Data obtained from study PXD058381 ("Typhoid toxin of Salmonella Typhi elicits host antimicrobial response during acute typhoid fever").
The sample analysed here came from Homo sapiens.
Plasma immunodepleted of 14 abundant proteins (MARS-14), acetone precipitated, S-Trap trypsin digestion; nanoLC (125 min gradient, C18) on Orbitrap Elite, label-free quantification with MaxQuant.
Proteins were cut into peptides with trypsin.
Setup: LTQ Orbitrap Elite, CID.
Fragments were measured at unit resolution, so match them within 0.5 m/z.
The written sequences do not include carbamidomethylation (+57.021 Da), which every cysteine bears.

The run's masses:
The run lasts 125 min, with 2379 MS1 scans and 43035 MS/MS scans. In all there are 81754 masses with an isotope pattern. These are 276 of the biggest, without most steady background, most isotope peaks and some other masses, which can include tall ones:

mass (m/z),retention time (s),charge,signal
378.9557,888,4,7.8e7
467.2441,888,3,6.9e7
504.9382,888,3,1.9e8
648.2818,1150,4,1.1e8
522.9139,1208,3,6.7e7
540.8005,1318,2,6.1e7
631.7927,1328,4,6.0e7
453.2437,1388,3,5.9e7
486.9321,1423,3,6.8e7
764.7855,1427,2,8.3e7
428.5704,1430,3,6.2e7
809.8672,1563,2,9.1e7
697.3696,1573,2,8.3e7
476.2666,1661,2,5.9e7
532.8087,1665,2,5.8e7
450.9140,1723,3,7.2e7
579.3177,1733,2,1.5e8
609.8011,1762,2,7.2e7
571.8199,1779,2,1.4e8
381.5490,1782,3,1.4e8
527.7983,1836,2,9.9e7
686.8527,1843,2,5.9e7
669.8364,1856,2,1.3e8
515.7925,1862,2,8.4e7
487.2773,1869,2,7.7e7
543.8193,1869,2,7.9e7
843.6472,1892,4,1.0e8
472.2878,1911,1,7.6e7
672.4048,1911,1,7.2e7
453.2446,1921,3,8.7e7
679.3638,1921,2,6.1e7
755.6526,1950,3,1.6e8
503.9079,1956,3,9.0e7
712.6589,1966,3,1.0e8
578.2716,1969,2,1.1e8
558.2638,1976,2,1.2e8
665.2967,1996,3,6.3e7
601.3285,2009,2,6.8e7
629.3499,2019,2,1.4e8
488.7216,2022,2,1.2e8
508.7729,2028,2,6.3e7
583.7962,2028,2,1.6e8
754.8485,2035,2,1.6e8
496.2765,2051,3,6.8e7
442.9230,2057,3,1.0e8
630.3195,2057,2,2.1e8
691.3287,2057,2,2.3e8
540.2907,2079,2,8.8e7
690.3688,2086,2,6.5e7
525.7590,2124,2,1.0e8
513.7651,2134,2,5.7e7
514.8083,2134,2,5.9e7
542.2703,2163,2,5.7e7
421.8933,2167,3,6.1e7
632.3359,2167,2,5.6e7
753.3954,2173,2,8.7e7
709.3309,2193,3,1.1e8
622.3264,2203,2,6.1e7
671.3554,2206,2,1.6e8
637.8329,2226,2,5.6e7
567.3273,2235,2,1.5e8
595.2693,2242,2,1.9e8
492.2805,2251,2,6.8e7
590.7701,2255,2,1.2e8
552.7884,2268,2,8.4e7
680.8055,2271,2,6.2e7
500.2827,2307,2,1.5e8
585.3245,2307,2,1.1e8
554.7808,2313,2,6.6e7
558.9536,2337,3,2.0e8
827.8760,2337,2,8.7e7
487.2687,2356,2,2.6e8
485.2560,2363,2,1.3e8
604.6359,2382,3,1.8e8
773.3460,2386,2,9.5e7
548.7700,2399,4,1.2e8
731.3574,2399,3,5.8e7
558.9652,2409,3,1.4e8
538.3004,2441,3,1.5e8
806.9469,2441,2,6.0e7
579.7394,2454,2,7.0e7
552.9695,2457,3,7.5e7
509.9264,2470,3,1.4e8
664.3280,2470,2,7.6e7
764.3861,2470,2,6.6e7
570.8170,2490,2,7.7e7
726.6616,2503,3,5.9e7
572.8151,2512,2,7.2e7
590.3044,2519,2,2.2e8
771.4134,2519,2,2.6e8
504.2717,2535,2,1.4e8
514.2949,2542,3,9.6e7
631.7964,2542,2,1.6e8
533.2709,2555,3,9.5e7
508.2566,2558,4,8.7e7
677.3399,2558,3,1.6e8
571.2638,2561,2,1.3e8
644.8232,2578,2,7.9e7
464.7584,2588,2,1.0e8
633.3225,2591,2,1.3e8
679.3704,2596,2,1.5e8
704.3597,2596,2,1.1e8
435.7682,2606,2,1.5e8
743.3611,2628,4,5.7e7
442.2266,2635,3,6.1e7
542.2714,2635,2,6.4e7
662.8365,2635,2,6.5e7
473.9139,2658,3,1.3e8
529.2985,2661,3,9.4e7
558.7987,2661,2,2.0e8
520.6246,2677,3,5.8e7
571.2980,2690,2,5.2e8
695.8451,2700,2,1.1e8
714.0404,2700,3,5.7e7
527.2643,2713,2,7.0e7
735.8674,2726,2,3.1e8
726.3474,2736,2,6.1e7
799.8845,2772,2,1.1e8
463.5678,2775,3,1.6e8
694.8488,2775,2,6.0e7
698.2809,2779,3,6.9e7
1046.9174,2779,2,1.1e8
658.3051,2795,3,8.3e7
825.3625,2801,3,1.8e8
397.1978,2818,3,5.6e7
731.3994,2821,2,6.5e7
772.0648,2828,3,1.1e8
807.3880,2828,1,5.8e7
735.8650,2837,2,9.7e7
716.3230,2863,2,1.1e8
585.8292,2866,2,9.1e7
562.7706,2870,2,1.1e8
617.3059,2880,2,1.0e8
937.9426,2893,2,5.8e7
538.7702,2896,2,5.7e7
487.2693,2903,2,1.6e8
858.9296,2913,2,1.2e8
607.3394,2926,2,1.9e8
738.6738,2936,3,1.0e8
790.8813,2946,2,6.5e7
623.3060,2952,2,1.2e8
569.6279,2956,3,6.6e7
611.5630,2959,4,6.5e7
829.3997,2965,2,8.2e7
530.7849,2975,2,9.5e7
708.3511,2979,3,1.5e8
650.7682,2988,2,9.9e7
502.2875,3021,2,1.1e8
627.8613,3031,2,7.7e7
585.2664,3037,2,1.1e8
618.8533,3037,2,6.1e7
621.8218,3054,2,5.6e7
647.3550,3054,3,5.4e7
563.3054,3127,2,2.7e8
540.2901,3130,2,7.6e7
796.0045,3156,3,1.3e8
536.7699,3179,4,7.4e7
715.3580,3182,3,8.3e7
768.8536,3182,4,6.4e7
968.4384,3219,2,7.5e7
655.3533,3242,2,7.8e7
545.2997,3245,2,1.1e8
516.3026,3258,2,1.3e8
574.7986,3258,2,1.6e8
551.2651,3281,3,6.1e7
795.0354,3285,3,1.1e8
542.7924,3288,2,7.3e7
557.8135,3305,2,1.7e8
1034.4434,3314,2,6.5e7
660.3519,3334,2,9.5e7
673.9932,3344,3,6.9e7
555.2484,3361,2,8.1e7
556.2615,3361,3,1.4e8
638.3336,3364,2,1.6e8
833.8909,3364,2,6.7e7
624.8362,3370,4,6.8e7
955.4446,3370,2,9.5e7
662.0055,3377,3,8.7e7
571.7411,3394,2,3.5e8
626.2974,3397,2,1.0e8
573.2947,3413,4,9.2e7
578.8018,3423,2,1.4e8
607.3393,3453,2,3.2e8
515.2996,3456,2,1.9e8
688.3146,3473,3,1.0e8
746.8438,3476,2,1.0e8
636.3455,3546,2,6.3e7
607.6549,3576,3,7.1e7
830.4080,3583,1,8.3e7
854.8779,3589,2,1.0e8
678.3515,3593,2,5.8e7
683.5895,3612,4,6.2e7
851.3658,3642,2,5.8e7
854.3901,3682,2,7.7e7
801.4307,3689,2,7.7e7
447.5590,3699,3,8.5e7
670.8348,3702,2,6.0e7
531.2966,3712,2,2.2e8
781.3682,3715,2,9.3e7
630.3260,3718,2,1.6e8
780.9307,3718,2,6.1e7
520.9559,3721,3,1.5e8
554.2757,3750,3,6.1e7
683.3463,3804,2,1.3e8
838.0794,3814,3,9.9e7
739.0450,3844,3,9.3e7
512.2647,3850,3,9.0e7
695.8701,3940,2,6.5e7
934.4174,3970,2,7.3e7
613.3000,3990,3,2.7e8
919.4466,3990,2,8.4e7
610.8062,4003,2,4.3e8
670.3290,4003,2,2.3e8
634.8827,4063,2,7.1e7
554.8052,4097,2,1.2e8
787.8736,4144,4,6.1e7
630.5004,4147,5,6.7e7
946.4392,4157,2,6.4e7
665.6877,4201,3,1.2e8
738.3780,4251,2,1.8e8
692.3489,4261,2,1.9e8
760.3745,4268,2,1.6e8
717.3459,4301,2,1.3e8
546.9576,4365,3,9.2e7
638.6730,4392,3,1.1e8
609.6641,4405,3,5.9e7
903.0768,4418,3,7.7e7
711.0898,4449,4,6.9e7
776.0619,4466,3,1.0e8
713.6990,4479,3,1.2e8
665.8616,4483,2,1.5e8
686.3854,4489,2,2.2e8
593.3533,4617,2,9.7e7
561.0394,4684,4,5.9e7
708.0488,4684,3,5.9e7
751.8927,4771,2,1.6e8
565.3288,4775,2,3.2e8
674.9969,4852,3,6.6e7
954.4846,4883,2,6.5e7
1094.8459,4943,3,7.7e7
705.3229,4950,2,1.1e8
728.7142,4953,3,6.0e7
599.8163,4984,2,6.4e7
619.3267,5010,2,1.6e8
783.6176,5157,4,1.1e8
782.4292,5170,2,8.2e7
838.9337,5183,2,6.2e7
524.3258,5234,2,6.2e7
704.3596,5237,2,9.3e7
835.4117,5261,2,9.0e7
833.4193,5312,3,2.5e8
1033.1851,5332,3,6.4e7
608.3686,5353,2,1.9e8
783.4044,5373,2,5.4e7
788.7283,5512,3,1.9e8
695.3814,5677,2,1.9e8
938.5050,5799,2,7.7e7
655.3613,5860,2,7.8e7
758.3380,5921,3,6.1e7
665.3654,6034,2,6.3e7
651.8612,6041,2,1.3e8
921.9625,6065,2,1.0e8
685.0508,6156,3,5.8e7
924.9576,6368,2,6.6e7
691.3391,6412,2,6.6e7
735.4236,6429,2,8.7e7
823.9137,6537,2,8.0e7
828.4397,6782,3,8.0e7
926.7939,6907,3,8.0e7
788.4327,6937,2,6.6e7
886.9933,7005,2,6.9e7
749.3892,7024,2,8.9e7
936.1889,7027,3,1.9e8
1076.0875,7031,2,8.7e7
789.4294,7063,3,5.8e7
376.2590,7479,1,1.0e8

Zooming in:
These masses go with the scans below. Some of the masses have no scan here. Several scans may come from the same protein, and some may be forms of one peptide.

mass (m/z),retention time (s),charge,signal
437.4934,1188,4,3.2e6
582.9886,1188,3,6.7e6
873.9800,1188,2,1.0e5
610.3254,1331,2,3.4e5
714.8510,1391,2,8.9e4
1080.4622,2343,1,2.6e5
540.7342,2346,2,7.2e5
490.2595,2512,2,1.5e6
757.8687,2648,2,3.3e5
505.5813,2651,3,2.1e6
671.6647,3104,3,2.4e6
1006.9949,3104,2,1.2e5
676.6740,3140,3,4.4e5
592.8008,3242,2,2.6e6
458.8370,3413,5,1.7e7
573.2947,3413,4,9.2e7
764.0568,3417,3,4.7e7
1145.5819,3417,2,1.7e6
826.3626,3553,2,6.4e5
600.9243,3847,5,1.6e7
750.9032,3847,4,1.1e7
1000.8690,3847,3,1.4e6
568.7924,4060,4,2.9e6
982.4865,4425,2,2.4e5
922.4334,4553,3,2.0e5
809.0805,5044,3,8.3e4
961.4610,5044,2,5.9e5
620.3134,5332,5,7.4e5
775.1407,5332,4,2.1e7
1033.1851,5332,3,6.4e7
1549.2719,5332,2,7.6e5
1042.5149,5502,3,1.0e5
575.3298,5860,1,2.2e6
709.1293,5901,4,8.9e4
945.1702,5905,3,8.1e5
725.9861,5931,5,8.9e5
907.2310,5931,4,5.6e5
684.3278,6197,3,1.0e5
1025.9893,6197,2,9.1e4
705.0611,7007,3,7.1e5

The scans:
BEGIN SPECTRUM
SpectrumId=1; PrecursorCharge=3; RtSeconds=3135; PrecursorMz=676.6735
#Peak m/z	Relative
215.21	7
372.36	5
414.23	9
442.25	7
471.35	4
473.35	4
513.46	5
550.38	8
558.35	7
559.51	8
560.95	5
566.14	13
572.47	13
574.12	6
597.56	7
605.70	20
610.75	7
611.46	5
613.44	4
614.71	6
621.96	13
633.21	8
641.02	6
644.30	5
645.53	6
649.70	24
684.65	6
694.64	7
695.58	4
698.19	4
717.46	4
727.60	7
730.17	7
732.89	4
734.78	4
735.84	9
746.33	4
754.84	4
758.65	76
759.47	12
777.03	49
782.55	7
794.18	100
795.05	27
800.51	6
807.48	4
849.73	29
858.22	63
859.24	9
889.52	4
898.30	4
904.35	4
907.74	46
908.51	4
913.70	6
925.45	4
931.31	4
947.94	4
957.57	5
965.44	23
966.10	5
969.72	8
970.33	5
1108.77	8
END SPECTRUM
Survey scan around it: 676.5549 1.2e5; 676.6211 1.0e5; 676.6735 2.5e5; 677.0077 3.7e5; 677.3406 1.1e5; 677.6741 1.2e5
Suggested sequence: VDVQAGACEGKLELSVD(-h2o)GAK, probability 80%; alternatively VDVQAGACEGKLELS(-h2o)VDGAK, probability 5%
These differ only in where the modification sits.
Annotated peaks under the best match:
372.36 → y4
471.35 → y5
800.51 → y8
758.65 → y15++
794.18 → y16++
858.22 → y17++
572.47 → y17+++
907.74 → y18++
965.44 → y19++
215.21 → b2
442.25 → b4
735.84 → b14++
414.23 → a4

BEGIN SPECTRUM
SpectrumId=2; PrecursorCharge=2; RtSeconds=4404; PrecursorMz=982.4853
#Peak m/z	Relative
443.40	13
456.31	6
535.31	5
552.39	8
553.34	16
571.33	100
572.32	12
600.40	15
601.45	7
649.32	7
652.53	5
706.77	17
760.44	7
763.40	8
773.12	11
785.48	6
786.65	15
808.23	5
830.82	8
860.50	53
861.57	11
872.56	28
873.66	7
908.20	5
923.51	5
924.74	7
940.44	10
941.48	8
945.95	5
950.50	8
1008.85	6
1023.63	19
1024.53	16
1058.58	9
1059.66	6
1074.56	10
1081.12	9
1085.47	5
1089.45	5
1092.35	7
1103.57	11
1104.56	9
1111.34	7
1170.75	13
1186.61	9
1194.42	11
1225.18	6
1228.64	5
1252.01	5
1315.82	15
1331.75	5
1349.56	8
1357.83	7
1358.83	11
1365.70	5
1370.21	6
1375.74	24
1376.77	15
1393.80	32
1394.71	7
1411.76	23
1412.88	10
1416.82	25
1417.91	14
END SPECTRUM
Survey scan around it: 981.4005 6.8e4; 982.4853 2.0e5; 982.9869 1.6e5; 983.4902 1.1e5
Suggested sequence: (fo)-YLDKTEQWSTLPPETK, probability 85%; alternatively anything else, probability 15%
Annotated peaks:
571.33 → y5
785.48 → y7
872.56 → y8
1058.58 → y9
1186.61 → y10
1315.82 → y11
1416.82 → y12
773.12 → y13++
830.82 → y14++
649.32 → b5
1393.80 → b11
456.31 → y4-H2O
553.34 → y5-H2O
760.44 → b6-H2O
1074.56 → b8-H2O
1375.74 → b11-H2O
572.32 → y5 13C
873.66 → y8 13C
1059.66 → y9 13C
1394.71 → b11 13C
1417.91 → y12 13C

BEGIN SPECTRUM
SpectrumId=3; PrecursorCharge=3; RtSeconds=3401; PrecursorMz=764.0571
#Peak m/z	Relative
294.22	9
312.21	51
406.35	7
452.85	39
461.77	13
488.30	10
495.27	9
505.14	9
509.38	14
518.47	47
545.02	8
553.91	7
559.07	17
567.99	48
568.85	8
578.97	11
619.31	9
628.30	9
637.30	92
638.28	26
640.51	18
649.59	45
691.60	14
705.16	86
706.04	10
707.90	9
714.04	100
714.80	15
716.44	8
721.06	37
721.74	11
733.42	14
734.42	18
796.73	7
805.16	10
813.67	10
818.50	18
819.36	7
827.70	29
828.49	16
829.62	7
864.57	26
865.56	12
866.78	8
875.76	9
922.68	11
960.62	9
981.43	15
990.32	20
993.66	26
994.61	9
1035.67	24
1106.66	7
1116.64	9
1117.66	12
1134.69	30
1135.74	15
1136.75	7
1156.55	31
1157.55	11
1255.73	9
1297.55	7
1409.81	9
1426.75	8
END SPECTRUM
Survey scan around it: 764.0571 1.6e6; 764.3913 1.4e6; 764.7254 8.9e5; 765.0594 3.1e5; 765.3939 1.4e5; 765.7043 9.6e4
Suggested sequence: EGAIHREELVYELNPLDHR, probability 99%
Annotated peaks:
312.21 → y2
637.30 → y5
864.57 → y7
993.66 → y8
1156.55 → y9
578.97 → y9++
1255.73 → y10
628.30 → y10++
960.62 → y15++
721.06 → y18+++
922.68 → b8
461.77 → b8++
1035.67 → b9
518.47 → b9++
1134.69 → b10
567.99 → b10++
1297.55 → b11
649.59 → b11++
1426.75 → b12
714.04 → b12++
827.70 → b14++
990.32 → b17++
294.22 → y2-H2O
733.42 → y6-H2O
734.42 → y6-NH3
805.16 → y13-H2O++
509.38 → b9-H2O++
1116.64 → b10-H2O
559.07 → b10-H2O++
640.51 → b11-H2O++
705.16 → b12-H2O++
818.50 → b14-H2O++
638.28 → y5 13C
865.56 → y7 13C
994.61 → y8 13C
1135.74 → b10 13C
1157.55 → y9 13C

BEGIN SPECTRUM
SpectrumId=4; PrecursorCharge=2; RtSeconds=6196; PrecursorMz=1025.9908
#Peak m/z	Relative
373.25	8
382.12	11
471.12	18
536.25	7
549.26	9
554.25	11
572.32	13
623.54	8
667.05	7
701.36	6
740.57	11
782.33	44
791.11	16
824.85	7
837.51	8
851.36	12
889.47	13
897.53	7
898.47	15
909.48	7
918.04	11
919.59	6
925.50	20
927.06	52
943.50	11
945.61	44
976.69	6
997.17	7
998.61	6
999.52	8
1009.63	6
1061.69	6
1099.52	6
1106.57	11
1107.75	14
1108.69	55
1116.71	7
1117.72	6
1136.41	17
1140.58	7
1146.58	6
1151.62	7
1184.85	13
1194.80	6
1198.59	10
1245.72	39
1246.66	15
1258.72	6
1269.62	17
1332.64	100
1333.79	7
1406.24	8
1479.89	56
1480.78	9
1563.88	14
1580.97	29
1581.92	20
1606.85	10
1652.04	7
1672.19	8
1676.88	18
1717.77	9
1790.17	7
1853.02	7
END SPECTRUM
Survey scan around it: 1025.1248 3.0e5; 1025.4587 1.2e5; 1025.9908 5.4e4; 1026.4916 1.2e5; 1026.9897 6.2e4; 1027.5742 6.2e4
Suggested sequence: (fo)-AVGSGATFSHYYYMILSR, probability 85%; alternatively anything else, probability 15%
Annotated peaks:
945.61 → y7
1108.69 → y8
1245.72 → y9
623.54 → y9++
1332.64 → y10
667.05 → y10++
1479.89 → y11
740.57 → y11++
1580.97 → y12
791.11 → y12++
1652.04 → y13
898.47 → y15++
1853.02 → y16
927.06 → y16++
976.69 → y17++
471.12 → b6
572.32 → b7
943.50 → b10
1106.57 → b11
1269.62 → b12
1676.88 → b15
1790.17 → b16
918.04 → y16-H2O++
382.12 → b5-H2O
554.25 → b7-H2O
701.36 → b8-H2O
925.50 → b10-H2O
782.33 → y6 or b14++
1563.88 → b14 or y12-NH3
1246.66 → y9 13C
1333.79 → y10 13C
1480.78 → y11 13C
1581.92 → y12 13C

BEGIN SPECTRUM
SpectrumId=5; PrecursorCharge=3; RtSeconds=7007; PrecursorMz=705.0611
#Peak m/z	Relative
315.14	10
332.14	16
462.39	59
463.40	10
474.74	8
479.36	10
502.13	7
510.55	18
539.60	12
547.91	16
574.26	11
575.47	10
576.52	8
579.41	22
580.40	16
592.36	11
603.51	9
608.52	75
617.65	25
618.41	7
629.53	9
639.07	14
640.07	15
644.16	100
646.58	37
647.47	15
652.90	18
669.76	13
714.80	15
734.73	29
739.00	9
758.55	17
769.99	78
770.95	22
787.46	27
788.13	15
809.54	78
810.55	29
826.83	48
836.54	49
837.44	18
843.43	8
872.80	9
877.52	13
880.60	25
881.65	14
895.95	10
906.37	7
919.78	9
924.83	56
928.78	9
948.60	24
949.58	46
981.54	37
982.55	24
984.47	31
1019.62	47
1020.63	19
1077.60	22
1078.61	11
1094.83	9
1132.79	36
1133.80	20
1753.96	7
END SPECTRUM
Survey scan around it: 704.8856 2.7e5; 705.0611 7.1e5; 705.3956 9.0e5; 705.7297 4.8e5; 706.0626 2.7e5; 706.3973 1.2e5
Suggested sequence: (fo)-ASAGLLGAHAAAITAYALTLTK, probability 75%; alternatively AS(fo)AGLLGAHAAAITAYALTLTK, probability 15%
These differ only in where the modification sits.
Annotated peaks under the best match:
462.39 → y4
575.47 → y5
646.58 → y6
809.54 → y7
880.60 → y8
981.54 → y9
1094.83 → y10
547.91 → y10++
758.55 → y15++
843.43 → y17++
928.78 → y19++
315.14 → b4
877.52 → b10
948.60 → b11
474.74 → b11++
1019.62 → b12
510.55 → b12++
1132.79 → b13
617.65 → b14++
652.90 → b15++
734.73 → b16++
769.99 → b17++
826.83 → b18++
984.47 → b21++
629.53 → y6-NH3
919.78 → y19-H2O++
502.13 → b12-NH3++
608.52 → b14-H2O++
644.16 → b15-H2O++
924.83 → b20-H2O++
463.40 → y4 13C
647.47 → y6 13C
810.55 → y7 13C
881.65 → y8 13C
982.55 → y9 13C
1020.63 → b12 13C
1133.80 → b13 13C

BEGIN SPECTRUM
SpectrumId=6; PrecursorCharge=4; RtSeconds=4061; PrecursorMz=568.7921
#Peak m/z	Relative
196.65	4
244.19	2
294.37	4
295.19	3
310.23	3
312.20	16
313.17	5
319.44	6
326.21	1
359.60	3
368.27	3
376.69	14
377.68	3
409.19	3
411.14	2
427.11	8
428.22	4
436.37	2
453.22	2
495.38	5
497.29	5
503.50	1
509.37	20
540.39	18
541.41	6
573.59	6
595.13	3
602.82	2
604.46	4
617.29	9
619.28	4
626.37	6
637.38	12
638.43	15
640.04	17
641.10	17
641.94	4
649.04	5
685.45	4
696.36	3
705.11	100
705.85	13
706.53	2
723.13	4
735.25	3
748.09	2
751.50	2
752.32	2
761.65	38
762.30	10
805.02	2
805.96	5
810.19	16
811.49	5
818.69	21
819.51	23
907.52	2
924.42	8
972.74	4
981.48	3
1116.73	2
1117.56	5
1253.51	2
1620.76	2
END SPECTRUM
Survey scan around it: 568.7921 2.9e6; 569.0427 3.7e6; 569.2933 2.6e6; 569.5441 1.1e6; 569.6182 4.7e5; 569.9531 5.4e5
Suggested sequence: no reliable match

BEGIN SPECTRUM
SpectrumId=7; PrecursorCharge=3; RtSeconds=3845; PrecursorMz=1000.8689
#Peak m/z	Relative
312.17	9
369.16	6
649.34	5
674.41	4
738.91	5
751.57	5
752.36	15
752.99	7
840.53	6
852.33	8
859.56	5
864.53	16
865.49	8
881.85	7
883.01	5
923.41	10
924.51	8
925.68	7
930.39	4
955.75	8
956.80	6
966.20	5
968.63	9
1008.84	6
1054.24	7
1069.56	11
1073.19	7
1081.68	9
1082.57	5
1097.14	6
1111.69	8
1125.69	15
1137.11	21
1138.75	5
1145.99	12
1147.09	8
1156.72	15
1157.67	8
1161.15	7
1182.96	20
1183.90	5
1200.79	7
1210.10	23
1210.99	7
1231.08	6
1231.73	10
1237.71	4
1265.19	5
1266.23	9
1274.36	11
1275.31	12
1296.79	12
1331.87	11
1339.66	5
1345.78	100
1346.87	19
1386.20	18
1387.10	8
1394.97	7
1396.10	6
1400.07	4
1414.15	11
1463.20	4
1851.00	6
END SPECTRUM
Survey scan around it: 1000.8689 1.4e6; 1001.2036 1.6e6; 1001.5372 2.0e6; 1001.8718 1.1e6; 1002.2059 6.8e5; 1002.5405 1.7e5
Relative to scan 3, this peptide measures about 710.44 Da heavier. The peaks in common include scan 3's y2, y7 and y9. Moved by the same mass, divided by the ion's charge: that scan's b10++ to 923.41 (b16++ here), b12++ to 1069.56 (b18++ here), b14++ to 1182.96 (b20++ here).
Suggested sequence: VLQIEKEGAIHREELVYELNPLDHR, probability 99%
Annotated peaks:
312.17 → y2
751.57 → y6
864.53 → y7
1156.72 → y9
1145.99 → y19++
1210.10 → y20++
1274.36 → y21++
1394.97 → y23++
840.53 → b7
968.63 → b9
1081.68 → b10
752.36 → b13++
923.41 → b16++
1069.56 → b18++
1125.69 → b19++
1182.96 → b20++
1231.08 → b21++
1414.15 → b24++
1237.71 → y10-H2O
1265.19 → y21-H2O++
1386.20 → y23-NH3++ or y23-H2O++
865.49 → y7 13C
1082.57 → b10 13C
1157.67 → y9 13C

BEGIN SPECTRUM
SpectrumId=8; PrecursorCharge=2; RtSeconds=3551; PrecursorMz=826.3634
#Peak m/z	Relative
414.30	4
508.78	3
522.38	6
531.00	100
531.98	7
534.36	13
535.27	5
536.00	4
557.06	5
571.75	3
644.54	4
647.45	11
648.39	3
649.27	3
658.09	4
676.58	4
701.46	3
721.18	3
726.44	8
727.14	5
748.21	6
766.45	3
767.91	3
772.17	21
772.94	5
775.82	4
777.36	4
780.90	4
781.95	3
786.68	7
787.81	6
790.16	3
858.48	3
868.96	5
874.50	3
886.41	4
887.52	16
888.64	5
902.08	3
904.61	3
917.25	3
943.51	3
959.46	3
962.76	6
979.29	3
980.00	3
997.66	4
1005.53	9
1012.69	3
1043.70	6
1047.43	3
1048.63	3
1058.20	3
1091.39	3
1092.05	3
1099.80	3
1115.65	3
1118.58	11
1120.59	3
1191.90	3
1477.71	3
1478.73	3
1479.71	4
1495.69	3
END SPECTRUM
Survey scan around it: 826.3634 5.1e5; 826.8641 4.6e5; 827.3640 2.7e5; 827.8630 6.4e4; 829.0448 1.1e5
Suggested sequence: (fo)-CCQDGVTRLPMMR, probability 90%
Annotated peaks:
534.36 → y4
647.45 → y5
904.61 → y7
531.00 → y9++
649.27 → b5
1005.53 → b8
1118.58 → b9
1477.71 → b12
887.52 → y7-NH3
1043.70 → y9-NH3
535.27 → y4 13C
648.39 → y5 13C
888.64 → y7-NH3 13C
1478.73 → b12 13C

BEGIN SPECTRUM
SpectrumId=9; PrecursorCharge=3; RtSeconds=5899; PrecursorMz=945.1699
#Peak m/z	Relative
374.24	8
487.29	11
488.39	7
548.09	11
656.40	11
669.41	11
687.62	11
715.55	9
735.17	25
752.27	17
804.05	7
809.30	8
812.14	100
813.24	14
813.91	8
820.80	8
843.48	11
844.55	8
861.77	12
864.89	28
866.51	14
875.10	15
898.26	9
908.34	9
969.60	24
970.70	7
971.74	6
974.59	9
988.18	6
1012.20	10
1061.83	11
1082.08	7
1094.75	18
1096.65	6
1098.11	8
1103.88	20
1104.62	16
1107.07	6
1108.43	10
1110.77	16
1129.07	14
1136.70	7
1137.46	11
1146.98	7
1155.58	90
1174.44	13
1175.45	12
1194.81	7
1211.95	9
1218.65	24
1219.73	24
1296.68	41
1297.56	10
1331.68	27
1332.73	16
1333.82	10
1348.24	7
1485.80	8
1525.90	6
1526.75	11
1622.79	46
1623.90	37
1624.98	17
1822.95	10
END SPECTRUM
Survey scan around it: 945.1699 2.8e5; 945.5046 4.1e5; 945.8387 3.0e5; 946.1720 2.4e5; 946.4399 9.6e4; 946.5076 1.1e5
Suggested sequence: (fo)-ITPGKPYILTVPGHLDEMQLDIQAR, probability 85%; alternatively anything else, probability 15%
Annotated peaks:
374.24 → y3
487.29 → y4
715.55 → y6
843.48 → y7
974.59 → y8
1218.65 → y10
1331.68 → y11
735.17 → y12++
1525.90 → y13
1622.79 → y14
812.14 → y14++
861.77 → y15++
1822.95 → y16
1107.07 → y19++
1155.58 → y20++
1296.68 → y23++
864.89 → y23+++
1211.95 → b11
752.27 → b14++
1174.44 → b21++
1094.75 → b10-H2O
1194.81 → b11-NH3
1485.80 → b14-NH3
898.26 → y24+++ or b8
844.55 → y7 13C
1332.73 → y11 13C
1623.90 → y14 13C

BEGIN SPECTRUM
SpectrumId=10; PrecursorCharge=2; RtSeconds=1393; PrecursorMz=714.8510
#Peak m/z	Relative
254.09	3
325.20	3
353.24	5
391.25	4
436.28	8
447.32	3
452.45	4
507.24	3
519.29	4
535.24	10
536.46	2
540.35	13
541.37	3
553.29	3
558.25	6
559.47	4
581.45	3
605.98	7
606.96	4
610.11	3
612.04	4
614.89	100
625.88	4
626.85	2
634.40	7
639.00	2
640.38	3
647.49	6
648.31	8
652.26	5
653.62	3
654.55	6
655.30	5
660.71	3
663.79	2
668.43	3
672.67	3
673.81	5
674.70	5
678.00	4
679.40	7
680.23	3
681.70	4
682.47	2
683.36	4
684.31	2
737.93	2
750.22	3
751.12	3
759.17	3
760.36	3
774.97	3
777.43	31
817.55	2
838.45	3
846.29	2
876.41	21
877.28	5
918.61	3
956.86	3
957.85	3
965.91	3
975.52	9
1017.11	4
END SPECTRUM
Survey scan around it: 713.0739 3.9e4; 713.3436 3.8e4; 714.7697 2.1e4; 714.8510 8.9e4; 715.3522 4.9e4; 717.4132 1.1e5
Suggested sequence: EAPK(fo)VVEEQESR, probability 80%; alternatively (fo)-EAPKVVEEQESR, probability 5%
These differ only in where the modification sits.
Annotated peaks under the best match:
391.25 → y3
519.29 → y4
648.31 → y5
777.43 → y6
876.41 → y7
975.52 → y8
614.89 → y10++
553.29 → b5
436.28 → b4-H2O
535.24 → b5-H2O
634.40 → b6-H2O
877.28 → y7 13C

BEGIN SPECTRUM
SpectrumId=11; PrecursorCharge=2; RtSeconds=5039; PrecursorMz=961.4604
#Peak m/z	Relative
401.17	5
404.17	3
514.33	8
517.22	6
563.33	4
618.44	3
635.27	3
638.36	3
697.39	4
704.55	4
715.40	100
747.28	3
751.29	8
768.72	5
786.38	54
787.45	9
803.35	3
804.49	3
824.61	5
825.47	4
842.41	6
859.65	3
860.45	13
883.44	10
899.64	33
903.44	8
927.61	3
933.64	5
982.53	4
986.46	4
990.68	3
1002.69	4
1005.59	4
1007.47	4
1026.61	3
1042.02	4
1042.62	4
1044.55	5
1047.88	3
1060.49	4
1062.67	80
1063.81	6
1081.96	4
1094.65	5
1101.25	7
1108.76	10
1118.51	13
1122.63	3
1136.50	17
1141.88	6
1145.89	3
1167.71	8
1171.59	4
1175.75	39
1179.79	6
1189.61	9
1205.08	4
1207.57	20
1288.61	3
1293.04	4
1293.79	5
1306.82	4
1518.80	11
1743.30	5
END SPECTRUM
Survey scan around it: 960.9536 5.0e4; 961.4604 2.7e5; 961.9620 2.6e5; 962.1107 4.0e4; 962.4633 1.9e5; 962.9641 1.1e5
Suggested sequence: GCGEQ(-nh3)TMIYLAPTLAASR, probability 70%; alternatively anything else, probability 30%
Annotated peaks:
517.22 → y5
618.44 → y6
715.40 → y7
786.38 → y8
899.64 → y9
1062.67 → y10
1175.75 → y11
1306.82 → y12
704.55 → y13++
824.61 → y15++
747.28 → b7
860.45 → b8
1136.50 → b10
1207.57 → b11
697.39 → y7-H2O
1044.55 → y10-H2O
1288.61 → y12-H2O
751.29 → y14-H2O++
842.41 → b8-H2O
1005.59 → b9-H2O
1118.51 → b10-H2O
1189.61 → b11-H2O
1518.80 → b14 or y14
787.45 → y8 13C
1063.81 → y10 13C

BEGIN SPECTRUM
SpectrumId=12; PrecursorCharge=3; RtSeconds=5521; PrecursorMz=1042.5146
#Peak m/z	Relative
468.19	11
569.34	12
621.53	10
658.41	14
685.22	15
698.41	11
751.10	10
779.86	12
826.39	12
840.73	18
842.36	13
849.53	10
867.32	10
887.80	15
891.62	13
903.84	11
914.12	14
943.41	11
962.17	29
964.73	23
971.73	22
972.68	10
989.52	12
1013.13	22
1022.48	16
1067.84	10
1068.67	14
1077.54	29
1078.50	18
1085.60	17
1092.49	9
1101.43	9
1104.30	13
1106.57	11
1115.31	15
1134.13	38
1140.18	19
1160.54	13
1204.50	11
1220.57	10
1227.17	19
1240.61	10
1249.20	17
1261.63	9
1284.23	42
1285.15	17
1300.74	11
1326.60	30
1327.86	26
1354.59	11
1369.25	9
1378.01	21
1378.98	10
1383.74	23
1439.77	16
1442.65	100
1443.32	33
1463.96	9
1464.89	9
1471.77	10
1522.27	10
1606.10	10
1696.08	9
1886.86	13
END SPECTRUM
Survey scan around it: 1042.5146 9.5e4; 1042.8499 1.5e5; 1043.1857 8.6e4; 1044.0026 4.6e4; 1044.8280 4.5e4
Suggested sequence: LQETSNWLLSQQQADGSFQDLS(fo)PVIHR, probability 85%; alternatively anything else, probability 15%
Annotated peaks:
621.53 → y5
964.73 → y8
1092.49 → y9
1326.60 → y11
1383.74 → y12
1077.54 → y19++
1134.13 → y20++
1227.17 → y21++
1284.23 → y22++
1327.86 → y23++
1442.65 → y25++
1085.60 → b9
1300.74 → b11
1886.86 → b17
842.36 → b7-NH3
891.62 → b16-H2O++
849.53 → y7 or y15++
1068.67 → y19-H2O++ or b9-NH3

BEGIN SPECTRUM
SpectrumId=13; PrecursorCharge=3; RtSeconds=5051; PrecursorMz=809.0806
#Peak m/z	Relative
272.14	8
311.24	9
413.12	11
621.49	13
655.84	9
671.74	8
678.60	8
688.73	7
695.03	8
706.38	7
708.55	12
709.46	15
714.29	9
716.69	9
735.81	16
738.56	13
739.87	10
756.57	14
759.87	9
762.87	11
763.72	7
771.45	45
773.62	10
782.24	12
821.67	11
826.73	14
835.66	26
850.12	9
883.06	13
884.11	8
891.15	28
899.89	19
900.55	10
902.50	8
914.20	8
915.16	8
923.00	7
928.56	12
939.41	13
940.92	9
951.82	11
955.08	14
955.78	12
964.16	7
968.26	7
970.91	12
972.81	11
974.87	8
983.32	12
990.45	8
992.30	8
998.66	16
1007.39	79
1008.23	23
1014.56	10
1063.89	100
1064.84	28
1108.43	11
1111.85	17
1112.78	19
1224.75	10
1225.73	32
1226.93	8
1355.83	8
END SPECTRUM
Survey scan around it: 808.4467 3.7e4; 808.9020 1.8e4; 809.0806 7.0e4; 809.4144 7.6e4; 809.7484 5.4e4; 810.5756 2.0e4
Suggested sequence: WLLSQQQADGSFQDLSPVIHR, probability 99%
Annotated peaks:
621.49 → y5
708.55 → y6
821.67 → y7
1355.83 → y12
678.60 → y12++
771.45 → y14++
835.66 → y15++
899.89 → y16++
1007.39 → y18++
1063.89 → y19++
756.57 → b6
955.78 → b8
951.82 → b17++
826.73 → y15-H2O++
738.56 → b6-H2O
992.30 → b18-H2O++
272.14 → a2

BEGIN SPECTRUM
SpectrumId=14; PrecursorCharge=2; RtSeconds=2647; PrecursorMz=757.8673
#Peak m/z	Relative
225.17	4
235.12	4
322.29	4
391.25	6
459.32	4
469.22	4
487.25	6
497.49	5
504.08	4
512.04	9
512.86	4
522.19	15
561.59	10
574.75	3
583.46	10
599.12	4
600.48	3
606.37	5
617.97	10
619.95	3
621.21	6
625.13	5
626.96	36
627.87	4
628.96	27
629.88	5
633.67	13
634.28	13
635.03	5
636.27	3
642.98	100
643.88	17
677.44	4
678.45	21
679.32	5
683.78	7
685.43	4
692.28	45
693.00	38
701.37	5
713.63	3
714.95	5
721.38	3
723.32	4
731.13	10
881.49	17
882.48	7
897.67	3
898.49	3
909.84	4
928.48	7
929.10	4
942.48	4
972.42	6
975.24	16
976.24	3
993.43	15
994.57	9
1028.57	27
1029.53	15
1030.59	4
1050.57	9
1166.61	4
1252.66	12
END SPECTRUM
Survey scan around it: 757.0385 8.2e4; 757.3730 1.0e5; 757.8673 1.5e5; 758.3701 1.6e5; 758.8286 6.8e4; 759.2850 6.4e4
Suggested sequence: YVSHFETEGPHVL, probability 99%
Annotated peaks:
522.19 → y5
881.49 → y8
1028.57 → y9
583.46 → y10++
1252.66 → y11
626.96 → y11++
487.25 → b4
634.28 → b5
993.43 → b8
1050.57 → b9
642.98 → b11++
692.28 → b12++
617.97 → y11-H2O++
469.22 → b4-H2O
235.12 → a2
322.29 → a3
459.32 → a4
606.37 → a5
882.48 → y8 13C
994.57 → b8 13C
1029.53 → y9 13C

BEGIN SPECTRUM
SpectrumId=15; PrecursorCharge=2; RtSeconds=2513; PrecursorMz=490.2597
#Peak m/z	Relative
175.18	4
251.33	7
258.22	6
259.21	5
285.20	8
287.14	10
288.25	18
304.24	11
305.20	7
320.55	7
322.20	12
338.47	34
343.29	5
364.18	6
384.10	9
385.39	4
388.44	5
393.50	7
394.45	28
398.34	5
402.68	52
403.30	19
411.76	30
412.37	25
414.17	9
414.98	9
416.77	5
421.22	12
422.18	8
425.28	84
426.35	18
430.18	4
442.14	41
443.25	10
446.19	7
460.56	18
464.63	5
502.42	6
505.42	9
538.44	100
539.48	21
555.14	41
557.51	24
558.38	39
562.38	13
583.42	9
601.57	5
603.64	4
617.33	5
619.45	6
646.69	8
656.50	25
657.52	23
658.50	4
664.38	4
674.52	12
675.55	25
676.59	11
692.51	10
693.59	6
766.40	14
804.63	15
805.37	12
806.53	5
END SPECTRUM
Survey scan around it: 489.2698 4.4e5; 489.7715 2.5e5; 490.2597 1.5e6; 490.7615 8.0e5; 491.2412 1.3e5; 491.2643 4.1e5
Suggested sequence: (fo)-EFHLHLR, probability 90%
Annotated peaks:
175.18 → y1
288.25 → y2
425.28 → y3
538.44 → y4
675.55 → y5
338.47 → y5++
411.76 → y6++
442.14 → b3
555.14 → b4
805.37 → b6
287.14 → b2-H2O
414.17 → a3
664.38 → a5
426.35 → y3 13C
443.25 → b3 13C
539.48 → y4 13C
676.59 → y5 13C
806.53 → b6 13C

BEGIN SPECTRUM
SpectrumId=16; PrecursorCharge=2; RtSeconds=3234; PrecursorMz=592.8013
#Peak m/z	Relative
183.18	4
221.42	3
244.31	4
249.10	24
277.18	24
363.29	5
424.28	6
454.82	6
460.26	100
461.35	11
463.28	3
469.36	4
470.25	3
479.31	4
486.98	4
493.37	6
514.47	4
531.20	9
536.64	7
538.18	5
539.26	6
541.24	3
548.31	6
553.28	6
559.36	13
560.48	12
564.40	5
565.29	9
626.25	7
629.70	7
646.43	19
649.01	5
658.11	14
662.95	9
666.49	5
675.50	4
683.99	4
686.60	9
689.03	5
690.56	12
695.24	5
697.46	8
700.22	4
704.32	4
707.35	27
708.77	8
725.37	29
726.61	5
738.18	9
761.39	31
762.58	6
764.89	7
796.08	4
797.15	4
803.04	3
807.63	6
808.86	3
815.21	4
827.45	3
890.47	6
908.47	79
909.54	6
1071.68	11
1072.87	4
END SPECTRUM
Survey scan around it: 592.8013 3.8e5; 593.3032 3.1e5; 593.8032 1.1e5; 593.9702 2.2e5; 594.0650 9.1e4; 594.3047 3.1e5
Suggested sequence: LYFDSVPTSR, probability 99%
Annotated peaks:
363.29 → y3
460.26 → y4
559.36 → y5
646.43 → y6
761.39 → y7
908.47 → y8
454.82 → y8++
1071.68 → y9
277.18 → b2
424.28 → b3
539.26 → b4
626.25 → b5
725.37 → b6
541.24 → y5-H2O
890.47 → y8-H2O
707.35 → b6-H2O
249.10 → a2
461.35 → y4 13C
762.58 → y7 13C
909.54 → y8 13C
1072.87 → y9 13C

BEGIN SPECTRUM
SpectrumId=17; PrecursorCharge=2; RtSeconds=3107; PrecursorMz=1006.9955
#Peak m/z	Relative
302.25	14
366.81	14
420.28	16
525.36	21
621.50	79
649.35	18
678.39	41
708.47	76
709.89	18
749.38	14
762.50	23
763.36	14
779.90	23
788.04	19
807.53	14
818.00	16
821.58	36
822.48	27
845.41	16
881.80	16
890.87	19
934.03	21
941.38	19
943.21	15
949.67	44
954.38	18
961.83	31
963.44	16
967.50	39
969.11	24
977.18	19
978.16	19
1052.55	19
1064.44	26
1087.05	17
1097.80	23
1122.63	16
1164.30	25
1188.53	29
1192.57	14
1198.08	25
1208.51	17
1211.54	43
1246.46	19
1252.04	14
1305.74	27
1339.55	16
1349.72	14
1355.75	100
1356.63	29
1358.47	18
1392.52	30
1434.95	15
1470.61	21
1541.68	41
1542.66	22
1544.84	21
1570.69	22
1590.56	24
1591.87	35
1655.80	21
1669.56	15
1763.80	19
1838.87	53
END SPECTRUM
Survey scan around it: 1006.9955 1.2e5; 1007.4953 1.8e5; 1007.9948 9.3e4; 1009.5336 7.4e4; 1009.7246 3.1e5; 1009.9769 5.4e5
Against scan 13, this peptide measures about 412.24 Da lighter. Recurring here: scan 13's y5, y6, y7, y12 and y12++.
Suggested sequence: SQQQADGSFQDLSPVIHR, probability 99%
Annotated peaks:
621.50 → y5
708.47 → y6
821.58 → y7
1064.44 → y9
1211.54 → y10
1355.75 → y12
678.39 → y12++
1470.61 → y13
1541.68 → y14
963.44 → y17++
949.67 → b9
1192.57 → b11
1305.74 → b12
1392.52 → b13
1838.87 → b17
525.36 → b5-H2O
1570.69 → b15-H2O
1356.63 → y12 13C
1542.66 → y14 13C

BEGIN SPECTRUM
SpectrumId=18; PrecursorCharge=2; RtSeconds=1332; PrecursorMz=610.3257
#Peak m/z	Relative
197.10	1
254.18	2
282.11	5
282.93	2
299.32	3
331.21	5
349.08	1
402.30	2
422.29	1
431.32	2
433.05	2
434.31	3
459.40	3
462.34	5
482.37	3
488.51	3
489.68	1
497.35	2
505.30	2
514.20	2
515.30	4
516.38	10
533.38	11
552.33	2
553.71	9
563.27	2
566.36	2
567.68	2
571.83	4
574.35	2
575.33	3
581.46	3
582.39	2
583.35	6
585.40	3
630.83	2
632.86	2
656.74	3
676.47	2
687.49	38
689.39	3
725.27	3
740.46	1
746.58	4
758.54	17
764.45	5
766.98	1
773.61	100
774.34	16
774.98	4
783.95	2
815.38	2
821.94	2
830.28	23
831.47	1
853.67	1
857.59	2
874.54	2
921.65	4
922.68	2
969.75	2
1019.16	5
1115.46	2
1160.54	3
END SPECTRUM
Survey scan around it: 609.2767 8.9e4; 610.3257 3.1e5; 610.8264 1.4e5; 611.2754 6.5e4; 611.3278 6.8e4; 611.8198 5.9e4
Suggested sequence: LGQYASPTAK(fo)R, probability 90%
Annotated peaks:
331.21 → y2
402.30 → y3
687.49 → y6
758.54 → y7
921.65 → y8
553.71 → y10++
299.32 → b3
462.34 → b4
533.38 → b5
583.35 → y5-NH3
282.11 → b3-NH3
515.30 → b5-H2O
516.38 → b5-NH3
434.31 → a4
689.39 → a7
922.68 → y8 13C

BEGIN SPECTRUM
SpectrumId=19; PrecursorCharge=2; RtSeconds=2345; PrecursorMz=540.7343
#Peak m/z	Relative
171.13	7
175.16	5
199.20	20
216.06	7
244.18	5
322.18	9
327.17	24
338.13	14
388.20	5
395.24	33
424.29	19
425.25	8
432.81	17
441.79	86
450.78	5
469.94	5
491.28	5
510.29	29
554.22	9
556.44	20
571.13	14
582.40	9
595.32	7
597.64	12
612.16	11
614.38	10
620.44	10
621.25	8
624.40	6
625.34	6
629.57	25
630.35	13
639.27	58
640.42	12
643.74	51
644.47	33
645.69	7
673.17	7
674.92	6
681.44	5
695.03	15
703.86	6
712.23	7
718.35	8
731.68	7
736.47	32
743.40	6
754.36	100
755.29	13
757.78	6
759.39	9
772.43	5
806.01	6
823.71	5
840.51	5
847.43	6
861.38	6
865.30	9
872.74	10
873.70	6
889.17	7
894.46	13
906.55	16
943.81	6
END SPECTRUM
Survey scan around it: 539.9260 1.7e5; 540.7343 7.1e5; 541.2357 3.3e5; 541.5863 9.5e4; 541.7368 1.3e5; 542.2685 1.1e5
Suggested sequence: (fo)-GLQDEDGYR, probability 90%
Annotated peaks:
175.16 → y1
338.13 → y2
395.24 → y3
510.29 → y4
639.27 → y5
754.36 → y6
441.79 → y7++
199.20 → b2
327.17 → b3
571.13 → b5
743.40 → b7
906.55 → b8
865.30 → y7-NH3
424.29 → b4-H2O
554.22 → b5-NH3
171.13 → a2
640.42 → y5 13C
755.29 → y6 13C

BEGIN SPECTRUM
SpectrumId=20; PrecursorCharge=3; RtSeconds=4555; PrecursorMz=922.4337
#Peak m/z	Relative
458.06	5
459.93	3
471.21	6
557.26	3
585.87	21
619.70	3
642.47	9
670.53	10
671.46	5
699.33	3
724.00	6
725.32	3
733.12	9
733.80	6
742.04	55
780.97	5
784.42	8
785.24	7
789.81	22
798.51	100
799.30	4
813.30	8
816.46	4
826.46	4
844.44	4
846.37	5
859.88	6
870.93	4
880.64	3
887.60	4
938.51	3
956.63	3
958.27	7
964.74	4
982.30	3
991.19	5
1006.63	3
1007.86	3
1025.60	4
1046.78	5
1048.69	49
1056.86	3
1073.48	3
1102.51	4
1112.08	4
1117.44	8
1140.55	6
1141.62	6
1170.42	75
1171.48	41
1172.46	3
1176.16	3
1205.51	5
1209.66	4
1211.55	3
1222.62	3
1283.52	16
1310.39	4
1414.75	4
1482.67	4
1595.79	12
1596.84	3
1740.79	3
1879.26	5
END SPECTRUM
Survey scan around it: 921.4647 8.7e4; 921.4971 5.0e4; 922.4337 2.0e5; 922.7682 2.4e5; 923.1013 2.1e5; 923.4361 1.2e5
Suggested sequence: GRTLEIPGNSDPNMIPDGDFN(deam)SYVR, probability 55%; alternatively anything else, probability 45%
Annotated peaks:
958.27 → y8
1073.48 → y9
1170.42 → y10
585.87 → y10++
1283.52 → y11
642.47 → y11++
1414.75 → y12
813.30 → y14++
1740.79 → y15
870.93 → y15++
1048.69 → y19++
557.26 → b5
670.53 → b6
938.51 → b9
1025.60 → b10
1140.55 → b11
1482.67 → b14
742.04 → b14++
1595.79 → b15
798.51 → b15++
733.12 → b14-H2O++ or b14-NH3++
789.81 → b15-NH3++ or b15-H2O++
671.46 → b6 13C
1171.48 → y10 13C
1596.84 → b15 13C

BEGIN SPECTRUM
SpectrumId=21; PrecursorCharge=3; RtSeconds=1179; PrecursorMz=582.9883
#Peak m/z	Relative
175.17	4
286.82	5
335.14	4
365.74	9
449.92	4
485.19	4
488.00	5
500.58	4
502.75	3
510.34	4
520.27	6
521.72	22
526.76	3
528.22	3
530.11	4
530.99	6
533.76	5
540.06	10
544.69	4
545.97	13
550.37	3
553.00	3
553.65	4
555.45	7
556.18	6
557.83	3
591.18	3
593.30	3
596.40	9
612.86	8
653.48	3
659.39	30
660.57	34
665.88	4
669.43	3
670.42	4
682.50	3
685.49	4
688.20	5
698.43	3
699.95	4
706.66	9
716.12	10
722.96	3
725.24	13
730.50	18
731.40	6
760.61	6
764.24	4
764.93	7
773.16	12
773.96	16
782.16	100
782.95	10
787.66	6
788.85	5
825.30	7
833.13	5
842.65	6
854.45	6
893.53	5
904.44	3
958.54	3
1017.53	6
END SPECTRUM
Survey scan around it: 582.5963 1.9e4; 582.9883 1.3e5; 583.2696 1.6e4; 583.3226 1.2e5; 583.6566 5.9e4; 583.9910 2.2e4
Suggested sequence: AINEKLGQYASPTAKR, probability 99%
Annotated peaks:
175.17 → y1
659.39 → y6
730.50 → y7
365.74 → y7++
893.53 → y8
540.06 → y10++
596.40 → y11++
660.57 → y12++
725.24 → y13++
782.16 → y14++
521.72 → y14+++
669.43 → b6
854.45 → b8
1017.53 → b9
722.96 → b14++
716.12 → y13-H2O++
773.16 → y14-H2O++
731.40 → y7 13C

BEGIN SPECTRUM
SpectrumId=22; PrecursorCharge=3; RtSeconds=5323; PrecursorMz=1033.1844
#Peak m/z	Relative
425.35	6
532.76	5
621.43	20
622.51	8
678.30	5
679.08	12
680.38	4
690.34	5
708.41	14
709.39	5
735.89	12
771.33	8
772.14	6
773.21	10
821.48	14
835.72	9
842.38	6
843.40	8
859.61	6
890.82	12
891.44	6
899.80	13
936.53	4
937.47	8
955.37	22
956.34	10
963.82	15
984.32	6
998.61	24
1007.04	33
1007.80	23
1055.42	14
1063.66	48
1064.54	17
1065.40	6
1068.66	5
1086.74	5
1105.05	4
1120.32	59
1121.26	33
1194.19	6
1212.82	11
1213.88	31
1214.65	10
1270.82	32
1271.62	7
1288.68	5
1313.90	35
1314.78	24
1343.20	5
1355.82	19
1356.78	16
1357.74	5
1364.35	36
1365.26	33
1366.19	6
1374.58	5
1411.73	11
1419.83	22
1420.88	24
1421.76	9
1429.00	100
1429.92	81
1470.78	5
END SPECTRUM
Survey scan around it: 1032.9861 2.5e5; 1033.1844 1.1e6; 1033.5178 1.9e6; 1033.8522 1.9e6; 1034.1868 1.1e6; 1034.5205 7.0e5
Relative to scan 12, this peptide measures about 27.99 Da lighter. Shared peaks include that scan's y5. Shifted by that mass, divided by the ion's charge: scan 12's y8 to 936.53, y12 to 1355.82, y19++ to 1063.66, y20++ to 1120.32, y23++ to 1313.90.
Suggested sequence: LQETSNWLLSQQQADGSFQDLSPVIHR, probability 99%
Annotated peaks:
425.35 → y3
621.43 → y5
708.41 → y6
821.48 → y7
936.53 → y8
532.76 → y9++
1355.82 → y12
678.30 → y12++
1470.78 → y13
735.89 → y13++
771.33 → y14++
835.72 → y15++
899.80 → y16++
963.82 → y17++
1007.04 → y18++
1063.66 → y19++
1120.32 → y20++
1313.90 → y23++
1364.35 → y24++
1429.00 → y25++
690.34 → y6-H2O
1419.83 → y25-H2O++
842.38 → b7-NH3
1411.73 → b12-NH3
622.51 → y5 13C
709.39 → y6 13C
1356.78 → y12 13C

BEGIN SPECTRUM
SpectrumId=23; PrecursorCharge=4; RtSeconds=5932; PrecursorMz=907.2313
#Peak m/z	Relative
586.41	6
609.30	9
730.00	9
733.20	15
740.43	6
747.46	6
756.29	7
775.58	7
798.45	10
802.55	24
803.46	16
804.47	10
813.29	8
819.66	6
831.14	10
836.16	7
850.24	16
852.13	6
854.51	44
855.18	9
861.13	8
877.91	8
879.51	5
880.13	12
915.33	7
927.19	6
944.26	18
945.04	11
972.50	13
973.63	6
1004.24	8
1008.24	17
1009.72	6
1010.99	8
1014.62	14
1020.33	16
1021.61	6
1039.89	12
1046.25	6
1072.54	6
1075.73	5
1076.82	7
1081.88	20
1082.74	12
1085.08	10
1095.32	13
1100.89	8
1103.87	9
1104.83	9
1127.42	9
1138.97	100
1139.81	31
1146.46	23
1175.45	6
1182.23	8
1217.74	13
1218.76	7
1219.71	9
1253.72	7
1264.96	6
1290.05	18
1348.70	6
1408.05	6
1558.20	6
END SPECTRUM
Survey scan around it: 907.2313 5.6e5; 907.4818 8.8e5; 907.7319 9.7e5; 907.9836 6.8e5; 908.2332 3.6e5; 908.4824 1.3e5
Suggested sequence: LVNGQSHISLSKAEFQDALEKLNMGITDLQGLR, probability 99%
Annotated peaks:
586.41 → y5
802.55 → y7
972.50 → y9
1103.87 → y10
1217.74 → y11
609.30 → y11++
730.00 → y13++
944.26 → y17++
1008.24 → y18++
1146.46 → y20++
831.14 → y22+++
1558.20 → y28++
1100.89 → y30+++
1138.97 → y31+++
1264.96 → b12
733.20 → b14++
1020.33 → b19++
1014.62 → b28+++
1021.61 → a10
1081.88 → y19++ or y29+++
803.46 → y7 13C
973.63 → y9 13C
1218.76 → y11 13C

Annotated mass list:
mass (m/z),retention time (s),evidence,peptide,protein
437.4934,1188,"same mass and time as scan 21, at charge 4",AINEKLGQYASPTAKR,C4B (or a close relative)
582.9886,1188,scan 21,AINEKLGQYASPTAKR,C4B (or a close relative)
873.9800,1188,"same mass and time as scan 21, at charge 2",AINEKLGQYASPTAKR,C4B (or a close relative)
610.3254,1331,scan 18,LGQYASPTAK(fo)R,C4B (or a close relative)
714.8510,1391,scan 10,EAPK(fo)VVEEQESR (site uncertain),C4B (or a close relative)
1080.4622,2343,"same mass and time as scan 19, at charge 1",(fo)-GLQDEDGYR,C4B (or a close relative)
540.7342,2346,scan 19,(fo)-GLQDEDGYR,C4B (or a close relative)
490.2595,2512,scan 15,(fo)-EFHLHLR,C4B (or a close relative)
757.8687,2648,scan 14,YVSHFETEGPHVL,C4B (or a close relative)
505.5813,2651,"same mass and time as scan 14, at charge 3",YVSHFETEGPHVL,C4B (or a close relative)
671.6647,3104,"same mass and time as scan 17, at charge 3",SQQQADGSFQDLSPVIHR,C4B
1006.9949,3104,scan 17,SQQQADGSFQDLSPVIHR,C4B
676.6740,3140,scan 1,VDVQAGACEGKLELSVD(-h2o)GAK (site uncertain),C4B (or a close relative)
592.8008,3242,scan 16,LYFDSVPTSR,C4B (or a close relative)
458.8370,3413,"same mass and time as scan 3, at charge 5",EGAIHREELVYELNPLDHR,C4B (or a close relative)
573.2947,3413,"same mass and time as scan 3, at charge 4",EGAIHREELVYELNPLDHR,C4B (or a close relative)
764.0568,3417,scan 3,EGAIHREELVYELNPLDHR,C4B (or a close relative)
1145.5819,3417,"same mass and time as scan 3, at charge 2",EGAIHREELVYELNPLDHR,C4B (or a close relative)
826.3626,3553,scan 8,(fo)-CCQDGVTRLPMMR,C4B (or a close relative)
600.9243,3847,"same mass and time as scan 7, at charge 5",VLQIEKEGAIHREELVYELNPLDHR,C4B (or a close relative)
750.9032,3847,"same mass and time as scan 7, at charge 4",VLQIEKEGAIHREELVYELNPLDHR,C4B (or a close relative)
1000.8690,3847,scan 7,VLQIEKEGAIHREELVYELNPLDHR,C4B (or a close relative)
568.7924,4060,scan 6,unknown,-
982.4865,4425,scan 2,(fo)-YLDKTEQWSTLPPETK,C4B (or a close relative)
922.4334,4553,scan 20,GRTLEIPGNSDPNMIPDGDFN(deam)SYVR (uncertain),"C4B (or a close relative), if the peptide is right"
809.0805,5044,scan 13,WLLSQQQADGSFQDLSPVIHR,C4B
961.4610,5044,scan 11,GCGEQ(-nh3)TMIYLAPTLAASR (uncertain),"C4B (or a close relative), if the peptide is right"
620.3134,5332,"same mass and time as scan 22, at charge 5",LQETSNWLLSQQQADGSFQDLSPVIHR,C4B
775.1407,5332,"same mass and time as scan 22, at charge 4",LQETSNWLLSQQQADGSFQDLSPVIHR,C4B
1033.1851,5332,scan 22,LQETSNWLLSQQQADGSFQDLSPVIHR,C4B
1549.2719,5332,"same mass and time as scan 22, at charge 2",LQETSNWLLSQQQADGSFQDLSPVIHR,C4B
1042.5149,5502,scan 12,LQETSNWLLSQQQADGSFQDLS(fo)PVIHR,C4B
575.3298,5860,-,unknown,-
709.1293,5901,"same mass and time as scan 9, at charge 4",(fo)-ITPGKPYILTVPGHLDEMQLDIQAR,C4B (or a close relative)
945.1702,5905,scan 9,(fo)-ITPGKPYILTVPGHLDEMQLDIQAR,C4B (or a close relative)
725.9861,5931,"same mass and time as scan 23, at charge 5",LVNGQSHISLSKAEFQDALEKLNMGITDLQGLR,C4B (or a close relative)
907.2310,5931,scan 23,LVNGQSHISLSKAEFQDALEKLNMGITDLQGLR,C4B (or a close relative)
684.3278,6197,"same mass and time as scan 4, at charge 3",(fo)-AVGSGATFSHYYYMILSR,C4B (or a close relative)
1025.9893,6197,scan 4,(fo)-AVGSGATFSHYYYMILSR,C4B (or a close relative)
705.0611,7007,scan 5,(fo)-ASAGLLGAHAAAITAYALTLTK (site uncertain),C4B (or a close relative)

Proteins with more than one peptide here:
- Scans 1, 2, 3, 4, 5, 7, 8, 9, 10, 12, 13, 14, 15, 16, 17, 18, 19, 21, 22 and 23: 19 peptides of Complement C4-B (C4B, P0C0L5). These scans cover residues 245-269, 305-337, 495-512, 560-579, 686-714, 832-838, 930-954, 1027-1042, 1100-1126, 1183-1204, 1454-1465, 1511-1533 and 1605-1613 of its 1744 residues. 16 of the peptides could also come from a close relative. Scans 11 and 20 may belong here too.